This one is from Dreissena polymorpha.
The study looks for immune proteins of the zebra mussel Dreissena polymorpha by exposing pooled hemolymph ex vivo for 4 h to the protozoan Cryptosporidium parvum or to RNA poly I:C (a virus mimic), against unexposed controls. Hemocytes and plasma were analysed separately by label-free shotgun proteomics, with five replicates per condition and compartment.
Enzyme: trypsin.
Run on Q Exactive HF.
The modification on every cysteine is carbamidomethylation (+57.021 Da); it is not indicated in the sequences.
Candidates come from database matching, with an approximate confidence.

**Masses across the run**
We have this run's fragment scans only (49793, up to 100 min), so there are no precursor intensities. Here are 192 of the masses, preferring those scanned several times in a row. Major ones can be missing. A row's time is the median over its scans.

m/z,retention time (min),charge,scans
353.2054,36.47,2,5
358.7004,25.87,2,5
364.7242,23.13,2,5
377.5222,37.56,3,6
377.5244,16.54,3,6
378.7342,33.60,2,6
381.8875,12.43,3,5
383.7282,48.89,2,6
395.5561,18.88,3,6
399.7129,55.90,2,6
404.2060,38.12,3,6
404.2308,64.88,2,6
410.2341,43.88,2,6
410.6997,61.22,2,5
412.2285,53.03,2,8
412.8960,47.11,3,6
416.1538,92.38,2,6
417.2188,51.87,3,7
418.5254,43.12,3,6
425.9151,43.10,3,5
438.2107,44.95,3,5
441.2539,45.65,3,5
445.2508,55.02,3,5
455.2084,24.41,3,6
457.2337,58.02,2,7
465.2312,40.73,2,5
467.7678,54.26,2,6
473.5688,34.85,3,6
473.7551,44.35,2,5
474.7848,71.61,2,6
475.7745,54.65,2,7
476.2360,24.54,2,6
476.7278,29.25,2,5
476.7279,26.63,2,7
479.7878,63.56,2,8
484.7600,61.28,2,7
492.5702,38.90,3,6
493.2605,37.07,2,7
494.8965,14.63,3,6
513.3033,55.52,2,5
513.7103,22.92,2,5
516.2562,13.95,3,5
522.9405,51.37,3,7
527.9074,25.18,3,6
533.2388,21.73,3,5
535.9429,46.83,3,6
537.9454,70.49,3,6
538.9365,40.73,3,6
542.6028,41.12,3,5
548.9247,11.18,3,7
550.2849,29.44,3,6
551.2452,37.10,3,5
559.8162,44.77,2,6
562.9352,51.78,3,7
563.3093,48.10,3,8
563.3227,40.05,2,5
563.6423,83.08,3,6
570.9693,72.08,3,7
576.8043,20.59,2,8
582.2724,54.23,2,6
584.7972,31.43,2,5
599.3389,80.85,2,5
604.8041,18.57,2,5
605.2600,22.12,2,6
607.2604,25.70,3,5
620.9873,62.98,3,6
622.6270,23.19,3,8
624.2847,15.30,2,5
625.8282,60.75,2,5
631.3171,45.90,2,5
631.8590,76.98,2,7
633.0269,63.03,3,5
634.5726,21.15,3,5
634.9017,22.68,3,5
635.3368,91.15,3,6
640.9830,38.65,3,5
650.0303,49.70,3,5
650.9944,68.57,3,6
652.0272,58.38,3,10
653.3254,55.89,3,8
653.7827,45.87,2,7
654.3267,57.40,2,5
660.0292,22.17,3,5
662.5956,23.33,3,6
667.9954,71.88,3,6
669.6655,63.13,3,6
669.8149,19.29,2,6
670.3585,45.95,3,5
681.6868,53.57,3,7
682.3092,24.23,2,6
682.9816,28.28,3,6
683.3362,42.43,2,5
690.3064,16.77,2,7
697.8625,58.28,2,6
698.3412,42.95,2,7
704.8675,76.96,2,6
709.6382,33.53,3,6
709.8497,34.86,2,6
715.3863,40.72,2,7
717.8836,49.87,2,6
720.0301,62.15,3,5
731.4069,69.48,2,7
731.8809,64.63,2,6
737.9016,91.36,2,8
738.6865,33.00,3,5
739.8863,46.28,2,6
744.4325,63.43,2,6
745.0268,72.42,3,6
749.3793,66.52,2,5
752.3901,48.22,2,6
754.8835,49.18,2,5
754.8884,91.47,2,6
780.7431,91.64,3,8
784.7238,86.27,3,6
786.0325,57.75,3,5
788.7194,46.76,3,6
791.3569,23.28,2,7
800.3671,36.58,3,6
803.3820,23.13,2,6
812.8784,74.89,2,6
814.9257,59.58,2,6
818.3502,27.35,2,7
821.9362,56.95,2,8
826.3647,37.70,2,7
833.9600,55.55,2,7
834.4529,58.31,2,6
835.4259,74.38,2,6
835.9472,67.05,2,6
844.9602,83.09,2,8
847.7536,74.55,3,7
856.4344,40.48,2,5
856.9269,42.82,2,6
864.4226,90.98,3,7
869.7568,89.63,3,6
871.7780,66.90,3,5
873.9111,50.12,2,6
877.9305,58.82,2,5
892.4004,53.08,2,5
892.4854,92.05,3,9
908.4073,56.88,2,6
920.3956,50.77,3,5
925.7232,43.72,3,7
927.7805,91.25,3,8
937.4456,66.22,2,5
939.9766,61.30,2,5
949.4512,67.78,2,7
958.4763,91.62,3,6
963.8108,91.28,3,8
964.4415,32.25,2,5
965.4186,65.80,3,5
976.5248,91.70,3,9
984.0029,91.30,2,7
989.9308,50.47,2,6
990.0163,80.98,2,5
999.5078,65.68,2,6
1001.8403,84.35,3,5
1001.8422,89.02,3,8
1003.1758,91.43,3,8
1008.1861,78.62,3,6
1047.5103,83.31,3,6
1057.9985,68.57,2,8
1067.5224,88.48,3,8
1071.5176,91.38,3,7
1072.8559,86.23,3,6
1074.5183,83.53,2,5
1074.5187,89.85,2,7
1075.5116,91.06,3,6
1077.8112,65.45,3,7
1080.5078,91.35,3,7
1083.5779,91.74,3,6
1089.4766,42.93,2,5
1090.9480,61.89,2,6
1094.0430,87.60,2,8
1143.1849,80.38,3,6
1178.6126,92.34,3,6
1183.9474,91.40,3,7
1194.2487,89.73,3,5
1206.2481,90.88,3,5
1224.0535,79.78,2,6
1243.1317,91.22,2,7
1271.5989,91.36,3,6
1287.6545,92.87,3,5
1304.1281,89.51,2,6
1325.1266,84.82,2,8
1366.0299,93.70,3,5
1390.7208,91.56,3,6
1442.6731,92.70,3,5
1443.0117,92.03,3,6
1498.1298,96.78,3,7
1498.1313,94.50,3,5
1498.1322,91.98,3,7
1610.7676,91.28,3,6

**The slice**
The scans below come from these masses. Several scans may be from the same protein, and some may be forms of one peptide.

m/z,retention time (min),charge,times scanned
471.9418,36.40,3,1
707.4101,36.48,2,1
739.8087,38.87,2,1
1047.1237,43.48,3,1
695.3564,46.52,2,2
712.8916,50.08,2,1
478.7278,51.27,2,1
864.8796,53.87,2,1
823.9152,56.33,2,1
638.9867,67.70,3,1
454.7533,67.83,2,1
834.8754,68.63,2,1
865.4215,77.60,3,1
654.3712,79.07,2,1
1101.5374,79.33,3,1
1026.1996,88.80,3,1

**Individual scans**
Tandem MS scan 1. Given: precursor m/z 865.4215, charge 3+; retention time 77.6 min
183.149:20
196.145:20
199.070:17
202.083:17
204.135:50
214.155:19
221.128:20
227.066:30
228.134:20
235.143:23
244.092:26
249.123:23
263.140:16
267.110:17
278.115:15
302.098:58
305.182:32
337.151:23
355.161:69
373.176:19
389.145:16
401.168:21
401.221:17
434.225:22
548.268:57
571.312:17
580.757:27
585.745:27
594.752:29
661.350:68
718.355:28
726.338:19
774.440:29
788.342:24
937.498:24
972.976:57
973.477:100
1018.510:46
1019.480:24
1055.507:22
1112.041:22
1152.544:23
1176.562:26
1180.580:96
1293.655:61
Ion assignments: y2 = 204.135 | y3 = 305.182 | y4 = 434.225 | y5 = 548.268 | y6 = 661.350 | y7 = 774.440 | y8 = 937.498 | y10 = 1180.580 | y11 = 1293.655 | b3 = 302.098 | b4 = 401.168 | b10^2 = 594.752 | b2-H2O = 227.066 | b10-H2O^2 = 585.745 | int. LN = 228.134 | int. NE = 244.092 | int. EH = 267.110
Top hit: EDGVFMKDEHLLNEYILNETGK
Certainty: 99%

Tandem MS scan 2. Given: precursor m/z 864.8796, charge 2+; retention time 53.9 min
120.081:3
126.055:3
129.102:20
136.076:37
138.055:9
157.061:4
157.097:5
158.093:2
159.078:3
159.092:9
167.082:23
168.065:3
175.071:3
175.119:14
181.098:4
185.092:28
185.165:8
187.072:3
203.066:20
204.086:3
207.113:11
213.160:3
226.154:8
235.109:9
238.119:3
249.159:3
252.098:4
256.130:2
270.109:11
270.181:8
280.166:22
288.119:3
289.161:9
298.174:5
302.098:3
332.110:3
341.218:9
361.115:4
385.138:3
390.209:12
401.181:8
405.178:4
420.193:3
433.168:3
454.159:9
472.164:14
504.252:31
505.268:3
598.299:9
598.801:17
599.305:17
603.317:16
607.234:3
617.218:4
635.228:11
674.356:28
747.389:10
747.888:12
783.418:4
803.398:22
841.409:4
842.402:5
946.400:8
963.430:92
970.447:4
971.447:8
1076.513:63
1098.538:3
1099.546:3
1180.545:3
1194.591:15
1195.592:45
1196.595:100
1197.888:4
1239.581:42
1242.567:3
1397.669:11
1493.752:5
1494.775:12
Ion assignments: y1 = 175.119 | y3 = 289.161 | y4 = 390.209 | y5 = 504.252 | y6 = 603.317 | y7 = 674.356 | y8 = 803.398 | y9 = 963.430 | y10 = 1076.513 | y11 = 1239.581 | b2 = 203.066 | b3 = 332.110 | y1-NH3 = 158.093 | y9-NH3 = 946.400 | b5-H2O = 472.164 | b6-H2O = 635.228 | a2 = 175.071 | int. GT = 159.078 | int. EG = 187.072 | int. EGT-H2O = 270.109 | int. EGT = 288.119 | int. DEG = 302.098 | int. CEA = 361.115 | imm Y = 136.076
Top hit: SDEGTYICEAVNTGGR
Certainty: 99%

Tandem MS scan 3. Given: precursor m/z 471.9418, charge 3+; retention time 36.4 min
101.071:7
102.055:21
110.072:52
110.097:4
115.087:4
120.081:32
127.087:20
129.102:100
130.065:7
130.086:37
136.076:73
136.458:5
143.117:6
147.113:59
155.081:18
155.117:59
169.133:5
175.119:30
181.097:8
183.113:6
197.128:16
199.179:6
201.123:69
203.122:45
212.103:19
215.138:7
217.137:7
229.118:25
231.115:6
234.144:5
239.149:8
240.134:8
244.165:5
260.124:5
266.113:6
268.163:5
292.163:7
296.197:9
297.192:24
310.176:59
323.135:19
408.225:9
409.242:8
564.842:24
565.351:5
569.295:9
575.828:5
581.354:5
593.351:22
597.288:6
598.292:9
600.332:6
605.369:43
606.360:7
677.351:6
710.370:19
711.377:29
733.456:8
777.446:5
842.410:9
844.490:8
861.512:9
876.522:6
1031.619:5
Ion assignments: y1 = 147.113 | y2 = 310.176 | y3 = 409.242 | y5 = 605.369 | y6 = 733.456 | y7 = 861.512 | y9 = 1031.619 | y10^2 = 564.842 | y11^2 = 593.351 | b2 = 229.118 | y1-H2O = 129.102 | y1-NH3 = 130.086 | y2-H2O = 292.163 | y7-NH3 = 844.490 | a2 = 201.123 | int. GPG = 212.103 | int. PGI = 268.163 | int. PVV = 296.197 | imm Q = 101.071 | imm E = 102.055 | imm Y = 136.076
Top hit: VEGPGIQKPVVYK
Certainty: 99%

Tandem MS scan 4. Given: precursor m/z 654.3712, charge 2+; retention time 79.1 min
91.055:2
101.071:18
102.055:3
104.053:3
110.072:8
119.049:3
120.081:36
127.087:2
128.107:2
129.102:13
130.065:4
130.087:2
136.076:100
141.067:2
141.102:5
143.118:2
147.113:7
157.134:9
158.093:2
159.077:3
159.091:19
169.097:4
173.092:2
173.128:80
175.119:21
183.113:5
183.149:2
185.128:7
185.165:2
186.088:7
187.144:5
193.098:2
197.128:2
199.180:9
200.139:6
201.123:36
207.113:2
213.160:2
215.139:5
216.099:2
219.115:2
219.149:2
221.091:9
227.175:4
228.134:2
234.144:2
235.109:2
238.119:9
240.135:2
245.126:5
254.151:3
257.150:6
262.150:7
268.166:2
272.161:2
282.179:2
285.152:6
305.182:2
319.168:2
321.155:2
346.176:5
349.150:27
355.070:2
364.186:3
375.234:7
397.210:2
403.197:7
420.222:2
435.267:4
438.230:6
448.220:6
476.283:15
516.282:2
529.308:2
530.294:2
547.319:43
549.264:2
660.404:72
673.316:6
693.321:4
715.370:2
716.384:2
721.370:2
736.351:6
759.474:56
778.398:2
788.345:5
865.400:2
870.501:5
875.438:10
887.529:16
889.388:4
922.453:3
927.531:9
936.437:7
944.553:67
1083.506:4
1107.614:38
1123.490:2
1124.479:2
Ion assignments: y1 = 175.119 | y2 = 262.150 | y3 = 375.234 | y4 = 476.283 | y5 = 547.319 | y6 = 660.404 | y7 = 759.474 | y8 = 887.529 | y9 = 944.553 | y10 = 1107.614 | b2 = 201.123 | b3 = 364.186 | b5 = 549.264 | y1-NH3 = 158.093 | y2-NH3 = 245.126 | y5-H2O = 529.308 | y5-NH3 = 530.294 | y8-NH3 = 870.501 | y8-H2O^2 = 435.267 | y9-NH3 = 927.531 | b2-H2O = 183.113 | b3-H2O = 346.176 | b4-H2O = 403.197 | a2 = 173.128 | int. IA-CO = 157.134 | int. AT = 173.092 | int. IA = 185.128 | int. VI-CO = 185.165 | int. GQ = 186.088 | int. TL-CO = 187.144 | int. YG-CO = 193.098 | int. TL-H2O = 197.128 | int. QV-CO = 200.139 | int. VI = 213.160 | int. TL = 215.139 | int. YG = 221.091 | int. QV = 228.134 | int. YGQ = 349.150 | int. YGQV = 448.220 | imm Q = 101.071 | imm Y = 136.076
Top hit: SLYGQVIATLSR
Certainty: 99%

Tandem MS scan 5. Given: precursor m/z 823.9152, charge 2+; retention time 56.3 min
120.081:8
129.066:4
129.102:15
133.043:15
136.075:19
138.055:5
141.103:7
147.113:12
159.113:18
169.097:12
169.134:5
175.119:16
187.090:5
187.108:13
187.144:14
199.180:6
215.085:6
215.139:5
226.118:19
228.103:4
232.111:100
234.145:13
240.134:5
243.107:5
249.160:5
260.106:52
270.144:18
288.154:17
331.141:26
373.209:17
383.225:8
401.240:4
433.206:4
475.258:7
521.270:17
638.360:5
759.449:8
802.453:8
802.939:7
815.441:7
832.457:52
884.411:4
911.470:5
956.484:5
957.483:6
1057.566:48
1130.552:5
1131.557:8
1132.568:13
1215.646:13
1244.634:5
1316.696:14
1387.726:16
Ion assignments: y1 = 147.113 | y2 = 234.145 | y4 = 521.270 | y7 = 832.457 | y9 = 1057.566 | y11 = 1215.646 | y12 = 1316.696 | y13 = 1387.726 | b2 = 260.106 | b3 = 331.141 | y1-H2O = 129.102 | y7-NH3 = 815.441 | a1 = 133.043 | a2 = 232.111 | int. TL-CO = 187.144 | int. TL = 215.139 | int. PQ = 226.118
Top hit: CVATGTPQPTLTWSK
Certainty: 99%

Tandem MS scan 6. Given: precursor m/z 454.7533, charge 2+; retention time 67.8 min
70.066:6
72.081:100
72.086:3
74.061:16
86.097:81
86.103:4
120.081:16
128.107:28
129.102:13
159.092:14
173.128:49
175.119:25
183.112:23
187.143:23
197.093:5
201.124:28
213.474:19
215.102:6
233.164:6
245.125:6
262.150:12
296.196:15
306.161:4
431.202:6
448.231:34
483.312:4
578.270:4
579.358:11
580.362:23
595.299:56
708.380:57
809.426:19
Ion assignments: y1 = 175.119 | y2 = 262.150 | y3 = 448.231 | y4 = 595.299 | y5 = 708.380 | y6 = 809.426 | b2 = 201.124 | y2-NH3 = 245.125 | y3-NH3 = 431.202 | y4-NH3 = 578.270 | b2-H2O = 183.112 | b3-H2O = 296.196 | a2 = 173.128 | imm V = 72.081 | imm T = 74.061 | imm L/I = 86.097 | imm F = 120.081 | imm W = 159.092
Top hit: VTLFWSR
Certainty: 99%

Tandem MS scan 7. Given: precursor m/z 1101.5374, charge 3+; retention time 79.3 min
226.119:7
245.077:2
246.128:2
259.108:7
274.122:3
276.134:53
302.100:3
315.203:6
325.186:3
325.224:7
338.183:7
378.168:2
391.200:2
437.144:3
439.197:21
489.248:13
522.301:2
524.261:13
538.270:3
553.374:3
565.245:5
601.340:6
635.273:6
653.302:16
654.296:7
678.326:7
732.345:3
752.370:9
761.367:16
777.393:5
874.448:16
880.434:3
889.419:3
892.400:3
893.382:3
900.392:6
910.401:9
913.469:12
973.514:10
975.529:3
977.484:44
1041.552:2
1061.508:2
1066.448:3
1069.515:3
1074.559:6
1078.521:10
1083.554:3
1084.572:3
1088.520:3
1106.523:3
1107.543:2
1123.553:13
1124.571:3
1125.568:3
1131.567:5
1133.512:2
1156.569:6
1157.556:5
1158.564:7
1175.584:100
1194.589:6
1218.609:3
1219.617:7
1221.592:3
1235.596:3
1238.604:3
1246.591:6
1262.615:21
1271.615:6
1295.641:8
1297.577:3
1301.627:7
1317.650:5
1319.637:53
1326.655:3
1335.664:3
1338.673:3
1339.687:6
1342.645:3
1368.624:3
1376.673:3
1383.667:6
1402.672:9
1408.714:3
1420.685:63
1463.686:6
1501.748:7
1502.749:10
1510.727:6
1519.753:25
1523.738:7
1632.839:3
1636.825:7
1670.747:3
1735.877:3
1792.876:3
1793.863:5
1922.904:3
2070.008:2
Ion assignments: y2 = 338.183 | y3 = 524.261 | y5 = 752.370 | y6 = 880.434 | y7 = 977.484 | y7^2 = 489.248 | y8 = 1078.521 | y9 = 1175.584 | y10 = 1262.615 | y11 = 1319.637 | y12 = 1420.685 | y13 = 1519.753 | y14 = 1632.839 | y15 = 1792.876 | b2 = 276.134 | b3 = 439.197 | b4 = 538.270 | b8 = 910.401 | b10 = 1106.523 | b13 = 1510.727 | b14 = 1670.747 | y8-NH3 = 1061.508 | y9-NH3 = 1158.564 | y11-H2O = 1301.627 | y12-H2O = 1402.672 | y13-H2O = 1501.748 | b2-NH3 = 259.108 | int. PQ = 226.119 | int. DE = 245.077 | int. CI-CO = 246.128 | int. CI = 274.122 | int. DEG = 302.100 | int. PQV = 325.186 | int. PVK = 325.224 | int. YVD = 378.168 | int. QYV = 391.200 | int. KFEC = 565.245 | int. PVKFEC = 761.367 | y13-H2O M+1 = 1502.749
Top hit: FQYVDEGAPVKFECIVTGSPTPQVEWYR
Certainty: 99%

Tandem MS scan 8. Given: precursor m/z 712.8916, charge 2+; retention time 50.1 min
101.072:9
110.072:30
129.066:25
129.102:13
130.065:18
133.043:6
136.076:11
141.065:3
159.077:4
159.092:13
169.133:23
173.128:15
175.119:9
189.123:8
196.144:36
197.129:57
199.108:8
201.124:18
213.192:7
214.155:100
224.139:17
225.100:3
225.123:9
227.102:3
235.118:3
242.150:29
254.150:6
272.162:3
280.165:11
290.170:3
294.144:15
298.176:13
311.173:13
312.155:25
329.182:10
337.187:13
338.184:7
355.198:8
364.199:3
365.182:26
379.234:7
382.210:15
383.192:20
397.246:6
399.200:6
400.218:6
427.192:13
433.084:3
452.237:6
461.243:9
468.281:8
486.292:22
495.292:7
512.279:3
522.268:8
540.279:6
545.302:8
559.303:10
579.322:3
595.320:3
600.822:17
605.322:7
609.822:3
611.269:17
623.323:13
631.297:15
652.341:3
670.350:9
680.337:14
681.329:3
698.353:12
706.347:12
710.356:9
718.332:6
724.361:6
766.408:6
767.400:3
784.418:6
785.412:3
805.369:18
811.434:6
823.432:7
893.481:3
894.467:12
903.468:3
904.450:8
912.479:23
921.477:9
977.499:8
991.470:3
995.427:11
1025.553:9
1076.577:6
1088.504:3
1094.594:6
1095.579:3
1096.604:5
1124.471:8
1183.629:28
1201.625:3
Ion assignments: y2 = 189.123 | y3 = 290.170 | y5 = 486.292 | y8 = 811.434 | y9 = 912.479 | y10 = 1025.553 | y11 = 1096.604 | y12 = 1183.629 | b2 = 242.150 | b3 = 329.182 | b4 = 400.218 | y3-H2O = 272.162 | y5-H2O = 468.281 | y9-H2O = 894.467 | b2-H2O = 224.139 | b2-NH3 = 225.123 | b3-H2O = 311.173 | b3-NH3 = 312.155 | b4-H2O = 382.210 | b4-NH3 = 383.192 | b5-H2O = 495.292 | b8-H2O = 784.418 | b9-H2O = 921.477 | b9-H2O^2 = 461.243 | b11-H2O^2 = 559.303 | b12-H2O^2 = 609.822 | a1 = 101.072 | a2 = 214.155 | int. PVT-H2O = 280.165 | int. PVT = 298.176 | int. PVTV = 397.246 | int. TTSH = 427.192 | imm H = 110.072
Top hit: QISAITTSHPVTVA
Certainty: 99%

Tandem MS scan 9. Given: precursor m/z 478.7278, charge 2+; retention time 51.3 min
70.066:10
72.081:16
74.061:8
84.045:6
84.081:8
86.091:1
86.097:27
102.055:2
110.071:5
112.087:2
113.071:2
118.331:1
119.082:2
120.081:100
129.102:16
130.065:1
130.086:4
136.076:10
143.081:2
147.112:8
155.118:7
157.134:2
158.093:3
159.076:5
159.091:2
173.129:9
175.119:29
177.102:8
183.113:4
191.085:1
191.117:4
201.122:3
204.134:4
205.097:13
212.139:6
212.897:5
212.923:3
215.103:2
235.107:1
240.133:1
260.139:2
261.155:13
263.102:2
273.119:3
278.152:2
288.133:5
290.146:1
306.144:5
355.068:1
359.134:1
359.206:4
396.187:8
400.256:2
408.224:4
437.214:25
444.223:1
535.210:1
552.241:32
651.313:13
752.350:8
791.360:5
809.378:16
Ion assignments: y1 = 175.119 | y2 = 290.146 | y3 = 437.214 | y4 = 552.241 | y5 = 651.313 | y6 = 752.350 | y7 = 809.378 | b2 = 205.097 | b3 = 306.144 | y1-NH3 = 158.093 | y2-NH3 = 273.119 | y4-NH3 = 535.210 | y7-H2O = 791.360 | y7-H2O^2 = 396.187 | b3-H2O = 288.133 | a2 = 177.102 | a3 = 278.152 | int. GT = 159.076 | int. TV-CO = 173.129 | int. TV-H2O = 183.113 | int. TV = 201.122 | int. VD = 215.103 | int. DF-CO = 235.107 | int. DF = 263.102 | imm V = 72.081 | imm T = 74.061 | imm R-NH3 = 112.087 | imm F = 120.081
Top hit: FGTVDFDR
Certainty: 99%

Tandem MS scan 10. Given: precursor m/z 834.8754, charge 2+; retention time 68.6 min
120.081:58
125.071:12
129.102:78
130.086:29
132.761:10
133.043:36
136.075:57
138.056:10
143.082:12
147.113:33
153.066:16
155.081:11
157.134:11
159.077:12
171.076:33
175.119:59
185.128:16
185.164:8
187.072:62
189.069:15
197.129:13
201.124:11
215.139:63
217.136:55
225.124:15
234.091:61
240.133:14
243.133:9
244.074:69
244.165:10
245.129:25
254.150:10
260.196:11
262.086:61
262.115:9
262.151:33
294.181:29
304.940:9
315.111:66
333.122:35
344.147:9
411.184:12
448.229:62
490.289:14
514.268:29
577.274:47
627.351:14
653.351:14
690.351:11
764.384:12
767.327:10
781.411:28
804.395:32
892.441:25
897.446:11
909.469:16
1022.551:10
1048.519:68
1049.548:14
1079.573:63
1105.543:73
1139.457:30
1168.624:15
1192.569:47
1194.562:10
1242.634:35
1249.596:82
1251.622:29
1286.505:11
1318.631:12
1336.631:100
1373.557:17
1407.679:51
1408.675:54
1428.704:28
Ion assignments: y1 = 175.119 | y2 = 262.151 | y3 = 448.229 | y4 = 577.274 | y5 = 690.351 | y6 = 804.395 | y8 = 1048.519 | y9 = 1105.543 | y10 = 1192.569 | y11 = 1249.596 | y12 = 1336.631 | y13 = 1407.679 | b2 = 262.086 | b3 = 333.122 | y12-H2O = 1318.631 | b2-H2O = 244.074 | b3-H2O = 315.111 | a1 = 133.043 | a2 = 234.091 | int. GP = 155.081 | int. AS = 159.077 | int. IE-CO = 215.139 | int. IE-H2O = 225.124 | int. IE = 243.133 | int. PF = 245.129 | imm F = 120.081 | y13 M+1 = 1408.675
Top hit: CTASGSGPFNIEWSR
Certainty: 99%

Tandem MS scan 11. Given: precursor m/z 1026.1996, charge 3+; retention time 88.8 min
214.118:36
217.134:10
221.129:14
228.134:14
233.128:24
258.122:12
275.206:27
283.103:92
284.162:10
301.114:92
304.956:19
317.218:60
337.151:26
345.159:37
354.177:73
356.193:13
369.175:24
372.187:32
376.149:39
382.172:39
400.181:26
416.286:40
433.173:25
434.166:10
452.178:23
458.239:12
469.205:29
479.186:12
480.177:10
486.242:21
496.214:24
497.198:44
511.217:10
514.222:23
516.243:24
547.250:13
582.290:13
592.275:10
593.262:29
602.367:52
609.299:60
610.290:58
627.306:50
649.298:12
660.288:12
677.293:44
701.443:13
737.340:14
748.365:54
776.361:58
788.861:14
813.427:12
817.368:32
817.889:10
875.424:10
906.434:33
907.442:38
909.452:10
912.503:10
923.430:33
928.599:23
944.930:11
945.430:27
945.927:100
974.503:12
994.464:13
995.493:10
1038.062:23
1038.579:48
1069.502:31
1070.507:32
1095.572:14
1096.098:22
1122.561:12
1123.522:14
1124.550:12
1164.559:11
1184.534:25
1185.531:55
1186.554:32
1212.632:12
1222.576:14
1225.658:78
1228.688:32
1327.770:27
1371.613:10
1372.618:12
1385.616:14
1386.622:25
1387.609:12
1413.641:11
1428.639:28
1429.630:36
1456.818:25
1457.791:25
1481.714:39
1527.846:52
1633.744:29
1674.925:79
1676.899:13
Ion assignments: y3 = 317.218 | y4 = 416.286 | y5 = 602.367 | y6 = 701.443 | y8 = 928.599 | y11 = 1228.688 | y12 = 1327.770 | y13 = 1456.818 | y14 = 1527.846 | y15 = 1674.925 | y19^2 = 1038.062 | y20^2 = 1095.572 | y22^2 = 1225.658 | b3 = 301.114 | b4 = 400.181 | b5 = 514.222 | b6 = 627.306 | b3-H2O = 283.103 | b4-H2O = 382.172 | b5-H2O = 496.214 | b5-NH3 = 497.198 | b6-H2O = 609.299 | b6-NH3 = 610.290 | b13-NH3 = 1385.616 | a4 = 372.187 | int. PYD = 376.149 | int. PYDG = 433.173 | int. PYDGPF = 677.293
Top hit: EGNVNLPYDGPFVFAEVNADKVVWVLGK
Certainty: 99%

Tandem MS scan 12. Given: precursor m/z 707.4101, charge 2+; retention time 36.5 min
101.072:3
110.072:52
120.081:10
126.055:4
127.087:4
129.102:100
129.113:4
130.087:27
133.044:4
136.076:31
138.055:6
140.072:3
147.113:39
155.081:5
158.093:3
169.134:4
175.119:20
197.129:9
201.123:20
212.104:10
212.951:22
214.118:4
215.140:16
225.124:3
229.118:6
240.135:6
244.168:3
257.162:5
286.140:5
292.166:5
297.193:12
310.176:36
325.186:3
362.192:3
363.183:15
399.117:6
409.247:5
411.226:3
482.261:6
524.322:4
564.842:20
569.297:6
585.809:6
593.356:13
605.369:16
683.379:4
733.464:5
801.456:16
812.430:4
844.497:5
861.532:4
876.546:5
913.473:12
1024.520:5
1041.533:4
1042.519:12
The same neutral mass as scan 3, in a different charge state and at about the same time. Shared peaks include that scan's y1, y2, y3, y5, y6, y7, y10^2 and y11^2.
Ion assignments: y1 = 147.113 | y2 = 310.176 | y3 = 409.247 | y5 = 605.369 | y6 = 733.464 | y7 = 861.532 | y10^2 = 564.842 | y11^2 = 593.356 | b2 = 229.118 | b3 = 286.140 | y1-H2O = 129.102 | y1-NH3 = 130.087 | y2-H2O = 292.166 | y7-NH3 = 844.497 | a2 = 201.123 | int. GPG = 212.104 | int. GPGI = 325.186 | int. PGIQK = 524.322 | imm Q = 101.072 | imm Y = 136.076
Top hit: VEGPGIQKPVVYK
Certainty: 99%

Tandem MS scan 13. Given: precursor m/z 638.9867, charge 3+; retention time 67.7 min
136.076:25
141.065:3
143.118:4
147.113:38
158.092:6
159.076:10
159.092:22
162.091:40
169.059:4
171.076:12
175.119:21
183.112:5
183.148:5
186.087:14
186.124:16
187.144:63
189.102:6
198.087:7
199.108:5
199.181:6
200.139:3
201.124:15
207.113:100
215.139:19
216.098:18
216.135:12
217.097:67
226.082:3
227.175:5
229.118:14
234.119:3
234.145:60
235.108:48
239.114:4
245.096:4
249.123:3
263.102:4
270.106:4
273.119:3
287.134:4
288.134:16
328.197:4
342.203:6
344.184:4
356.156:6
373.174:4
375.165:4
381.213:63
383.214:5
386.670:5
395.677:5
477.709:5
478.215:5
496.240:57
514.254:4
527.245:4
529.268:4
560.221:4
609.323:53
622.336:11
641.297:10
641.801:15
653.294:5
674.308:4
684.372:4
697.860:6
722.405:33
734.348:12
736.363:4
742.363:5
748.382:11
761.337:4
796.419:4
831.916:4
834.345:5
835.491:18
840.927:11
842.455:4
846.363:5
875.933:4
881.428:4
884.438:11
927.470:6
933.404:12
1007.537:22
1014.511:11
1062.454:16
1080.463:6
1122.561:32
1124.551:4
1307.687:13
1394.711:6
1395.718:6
Ion assignments: y1 = 147.113 | y2 = 234.145 | y3 = 381.213 | y4 = 496.240 | y5 = 609.323 | y6 = 722.405 | y7 = 835.491 | y9 = 1007.537 | y10 = 1122.561 | y12 = 1307.687 | y13 = 1394.711 | y13^2 = 697.860 | y14^2 = 748.382 | y16^2 = 840.927 | y17^2 = 884.438 | b2 = 235.108 | b11 = 1080.463 | y2-H2O = 216.135 | y16-H2O^2 = 831.916 | b2-H2O = 217.097 | b3-H2O = 288.134 | b11-H2O = 1062.454 | a2 = 207.113 | int. SA-H2O = 141.065 | int. AN-CO = 158.092 | int. SA = 159.076 | int. AN = 186.087 | int. GK = 186.124 | int. NT-H2O = 198.087 | int. LL-CO = 199.181 | int. DL-CO = 201.124 | int. NT = 216.098 | int. LL = 227.175 | int. DL = 229.118 | int. DF = 263.102 | int. SAN = 273.119 | int. ANT = 287.134 | int. DLL = 342.203 | y13 M+1 = 1395.718
Top hit: FSANTSGKDGDLLLDFSK
Certainty: 75%

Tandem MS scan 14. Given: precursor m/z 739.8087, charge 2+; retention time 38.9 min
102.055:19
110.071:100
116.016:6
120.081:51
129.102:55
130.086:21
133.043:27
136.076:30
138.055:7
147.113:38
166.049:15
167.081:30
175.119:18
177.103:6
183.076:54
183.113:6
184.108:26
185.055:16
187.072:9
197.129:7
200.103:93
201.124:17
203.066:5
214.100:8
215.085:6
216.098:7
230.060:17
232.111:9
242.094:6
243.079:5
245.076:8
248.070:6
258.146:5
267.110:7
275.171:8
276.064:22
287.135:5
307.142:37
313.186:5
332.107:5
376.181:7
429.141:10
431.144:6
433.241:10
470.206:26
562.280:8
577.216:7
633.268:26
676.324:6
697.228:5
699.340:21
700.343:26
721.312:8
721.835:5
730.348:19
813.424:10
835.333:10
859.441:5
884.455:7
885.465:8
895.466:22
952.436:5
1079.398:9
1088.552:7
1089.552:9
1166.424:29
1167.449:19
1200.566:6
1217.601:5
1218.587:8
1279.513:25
Ion assignments: y1 = 147.113 | y2 = 307.142 | y3 = 470.206 | y4 = 633.268 | y6 = 835.333 | y8 = 1079.398 | y9 = 1166.424 | y10 = 1279.513 | b2 = 200.103 | b3 = 313.186 | y1-H2O = 129.102 | y1-NH3 = 130.086 | b2-NH3 = 183.076 | int. SDE = 332.107 | imm E = 102.055 | imm C(cam) = 133.043 | imm Y = 136.076
Top hit: AQLSDESDYYCK
Certainty: 99%
Probably co-isolated: QMEGFALHEGTGAK [z=2] - y3 = 275.171 | y5 = 433.241 | y6 = 562.280 | y7 = 699.340

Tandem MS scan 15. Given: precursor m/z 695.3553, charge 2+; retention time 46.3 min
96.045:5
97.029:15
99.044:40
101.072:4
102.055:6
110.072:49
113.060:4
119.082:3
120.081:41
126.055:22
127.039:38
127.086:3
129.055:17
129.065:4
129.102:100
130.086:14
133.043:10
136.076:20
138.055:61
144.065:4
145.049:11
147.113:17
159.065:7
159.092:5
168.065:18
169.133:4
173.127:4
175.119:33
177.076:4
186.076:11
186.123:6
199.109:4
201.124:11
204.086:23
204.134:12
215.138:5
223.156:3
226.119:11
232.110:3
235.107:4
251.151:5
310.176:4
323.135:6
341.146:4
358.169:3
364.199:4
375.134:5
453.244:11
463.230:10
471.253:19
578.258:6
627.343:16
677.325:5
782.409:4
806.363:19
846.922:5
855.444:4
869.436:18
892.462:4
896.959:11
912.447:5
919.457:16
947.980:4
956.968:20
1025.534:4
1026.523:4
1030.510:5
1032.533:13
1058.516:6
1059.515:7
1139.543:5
Ion assignments: y1 = 147.113 | y2 = 204.134 | y4 = 463.230 | y5 = 578.258 | y6 = 677.325 | y7 = 806.363 | y8 = 919.457 | y9 = 1032.533 | b3 = 358.169 | b4 = 471.253 | y1-H2O = 129.102 | y1-NH3 = 130.086 | y2-H2O = 186.123 | b3-NH3 = 341.146 | b4-H2O = 453.244 | imm E = 102.055 | imm C(cam) = 133.043
Top hit: DNKLIEVDCVGK
Certainty: 99%

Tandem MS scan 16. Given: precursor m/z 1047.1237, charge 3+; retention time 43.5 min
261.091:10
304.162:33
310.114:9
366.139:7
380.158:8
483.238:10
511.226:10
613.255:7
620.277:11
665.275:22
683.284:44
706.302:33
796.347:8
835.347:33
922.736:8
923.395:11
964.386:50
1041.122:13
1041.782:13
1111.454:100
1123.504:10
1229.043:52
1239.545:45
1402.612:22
Ion assignments: y2 = 304.162 | y6 = 706.302 | y7 = 835.347 | y8 = 964.386 | y9 = 1111.454 | y10 = 1239.545 | y10^2 = 620.277 | y11 = 1402.612 | y20^2 = 1229.043 | y23^3 = 922.736 | b2 = 261.091 | b4 = 511.226 | b6 = 683.284 | b6-H2O = 665.275 | b14-H2O^2 = 796.347 | a4 = 483.238 | precursor-H2O^3 = 1041.122 | int. HGD = 310.114 | int. PDRED = 613.255
Top hit: EMLHGDPDREDVTNQYKFEEGSEEER
Certainty: 90%

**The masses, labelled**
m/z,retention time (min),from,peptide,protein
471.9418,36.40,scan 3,VEGPGIQKPVVYK,Transglutaminase-like domain-containing protein (A0A9D4DXB5)
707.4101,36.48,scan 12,VEGPGIQKPVVYK,Transglutaminase-like domain-containing protein (A0A9D4DXB5)
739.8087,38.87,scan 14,AQLSDESDYYCK,Basement membrane-specific heparan sulfate proteoglycan core protein (A0A9D4H579)
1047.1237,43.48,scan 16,EMLHGDPDREDVTNQYKFEEGSEEER,Transglutaminase-like domain-containing protein (A0A9D4DXB5)
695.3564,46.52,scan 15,DNKLIEVDCVGK,ADF-H domain-containing protein (A0A9D4R2Y1)
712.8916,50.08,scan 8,QISAITTSHPVTVA,Transglutaminase-like domain-containing protein (A0A9D4DXB5)
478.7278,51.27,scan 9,FGTVDFDR,Fibrinogen C-terminal domain-containing protein (A0A9D4MND7)
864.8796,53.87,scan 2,SDEGTYICEAVNTGGR,Basement membrane-specific heparan sulfate proteoglycan core protein (A0A9D4H579)
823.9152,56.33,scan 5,CVATGTPQPTLTWSK,Basement membrane-specific heparan sulfate proteoglycan core protein (A0A9D4H579)
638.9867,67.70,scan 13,FSANTSGKDGDLLLDFSK (uncertain),-
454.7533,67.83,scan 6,VTLFWSR,Basement membrane-specific heparan sulfate proteoglycan core protein (A0A9D4H579)
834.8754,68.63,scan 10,CTASGSGPFNIEWSR,Basement membrane-specific heparan sulfate proteoglycan core protein (A0A9D4H579)
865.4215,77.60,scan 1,EDGVFMKDEHLLNEYILNETGK,Transglutaminase-like domain-containing protein (A0A9D4DXB5)
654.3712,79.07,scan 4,SLYGQVIATLSR,Uncharacterized protein (A0A9D4H375)
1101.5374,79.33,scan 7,FQYVDEGAPVKFECIVTGSPTPQVEWYR,Basement membrane-specific heparan sulfate proteoglycan core protein (A0A9D4H579)
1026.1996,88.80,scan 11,EGNVNLPYDGPFVFAEVNADKVVWVLGK,Transglutaminase-like domain-containing protein (A0A9D4DXB5)

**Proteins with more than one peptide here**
- Scans 1, 3, 8, 11, 12 and 16: 5 peptides of Transglutaminase-like domain-containing protein (DPMN_169876, A0A9D4DXB5). These scans cover residues 227-248, 455-482, 513-538, 712-724 and 758-771 of its 771 residues.
- Scans 2, 5, 6, 7, 10 and 14: 6 peptides of Basement membrane-specific heparan sulfate proteoglycan core protein (DPMN_129146, A0A9D4H579). These scans cover residues 72-99, 121-132, 186-192, 271-285, 502-517 and 640-654 of its 1672 residues.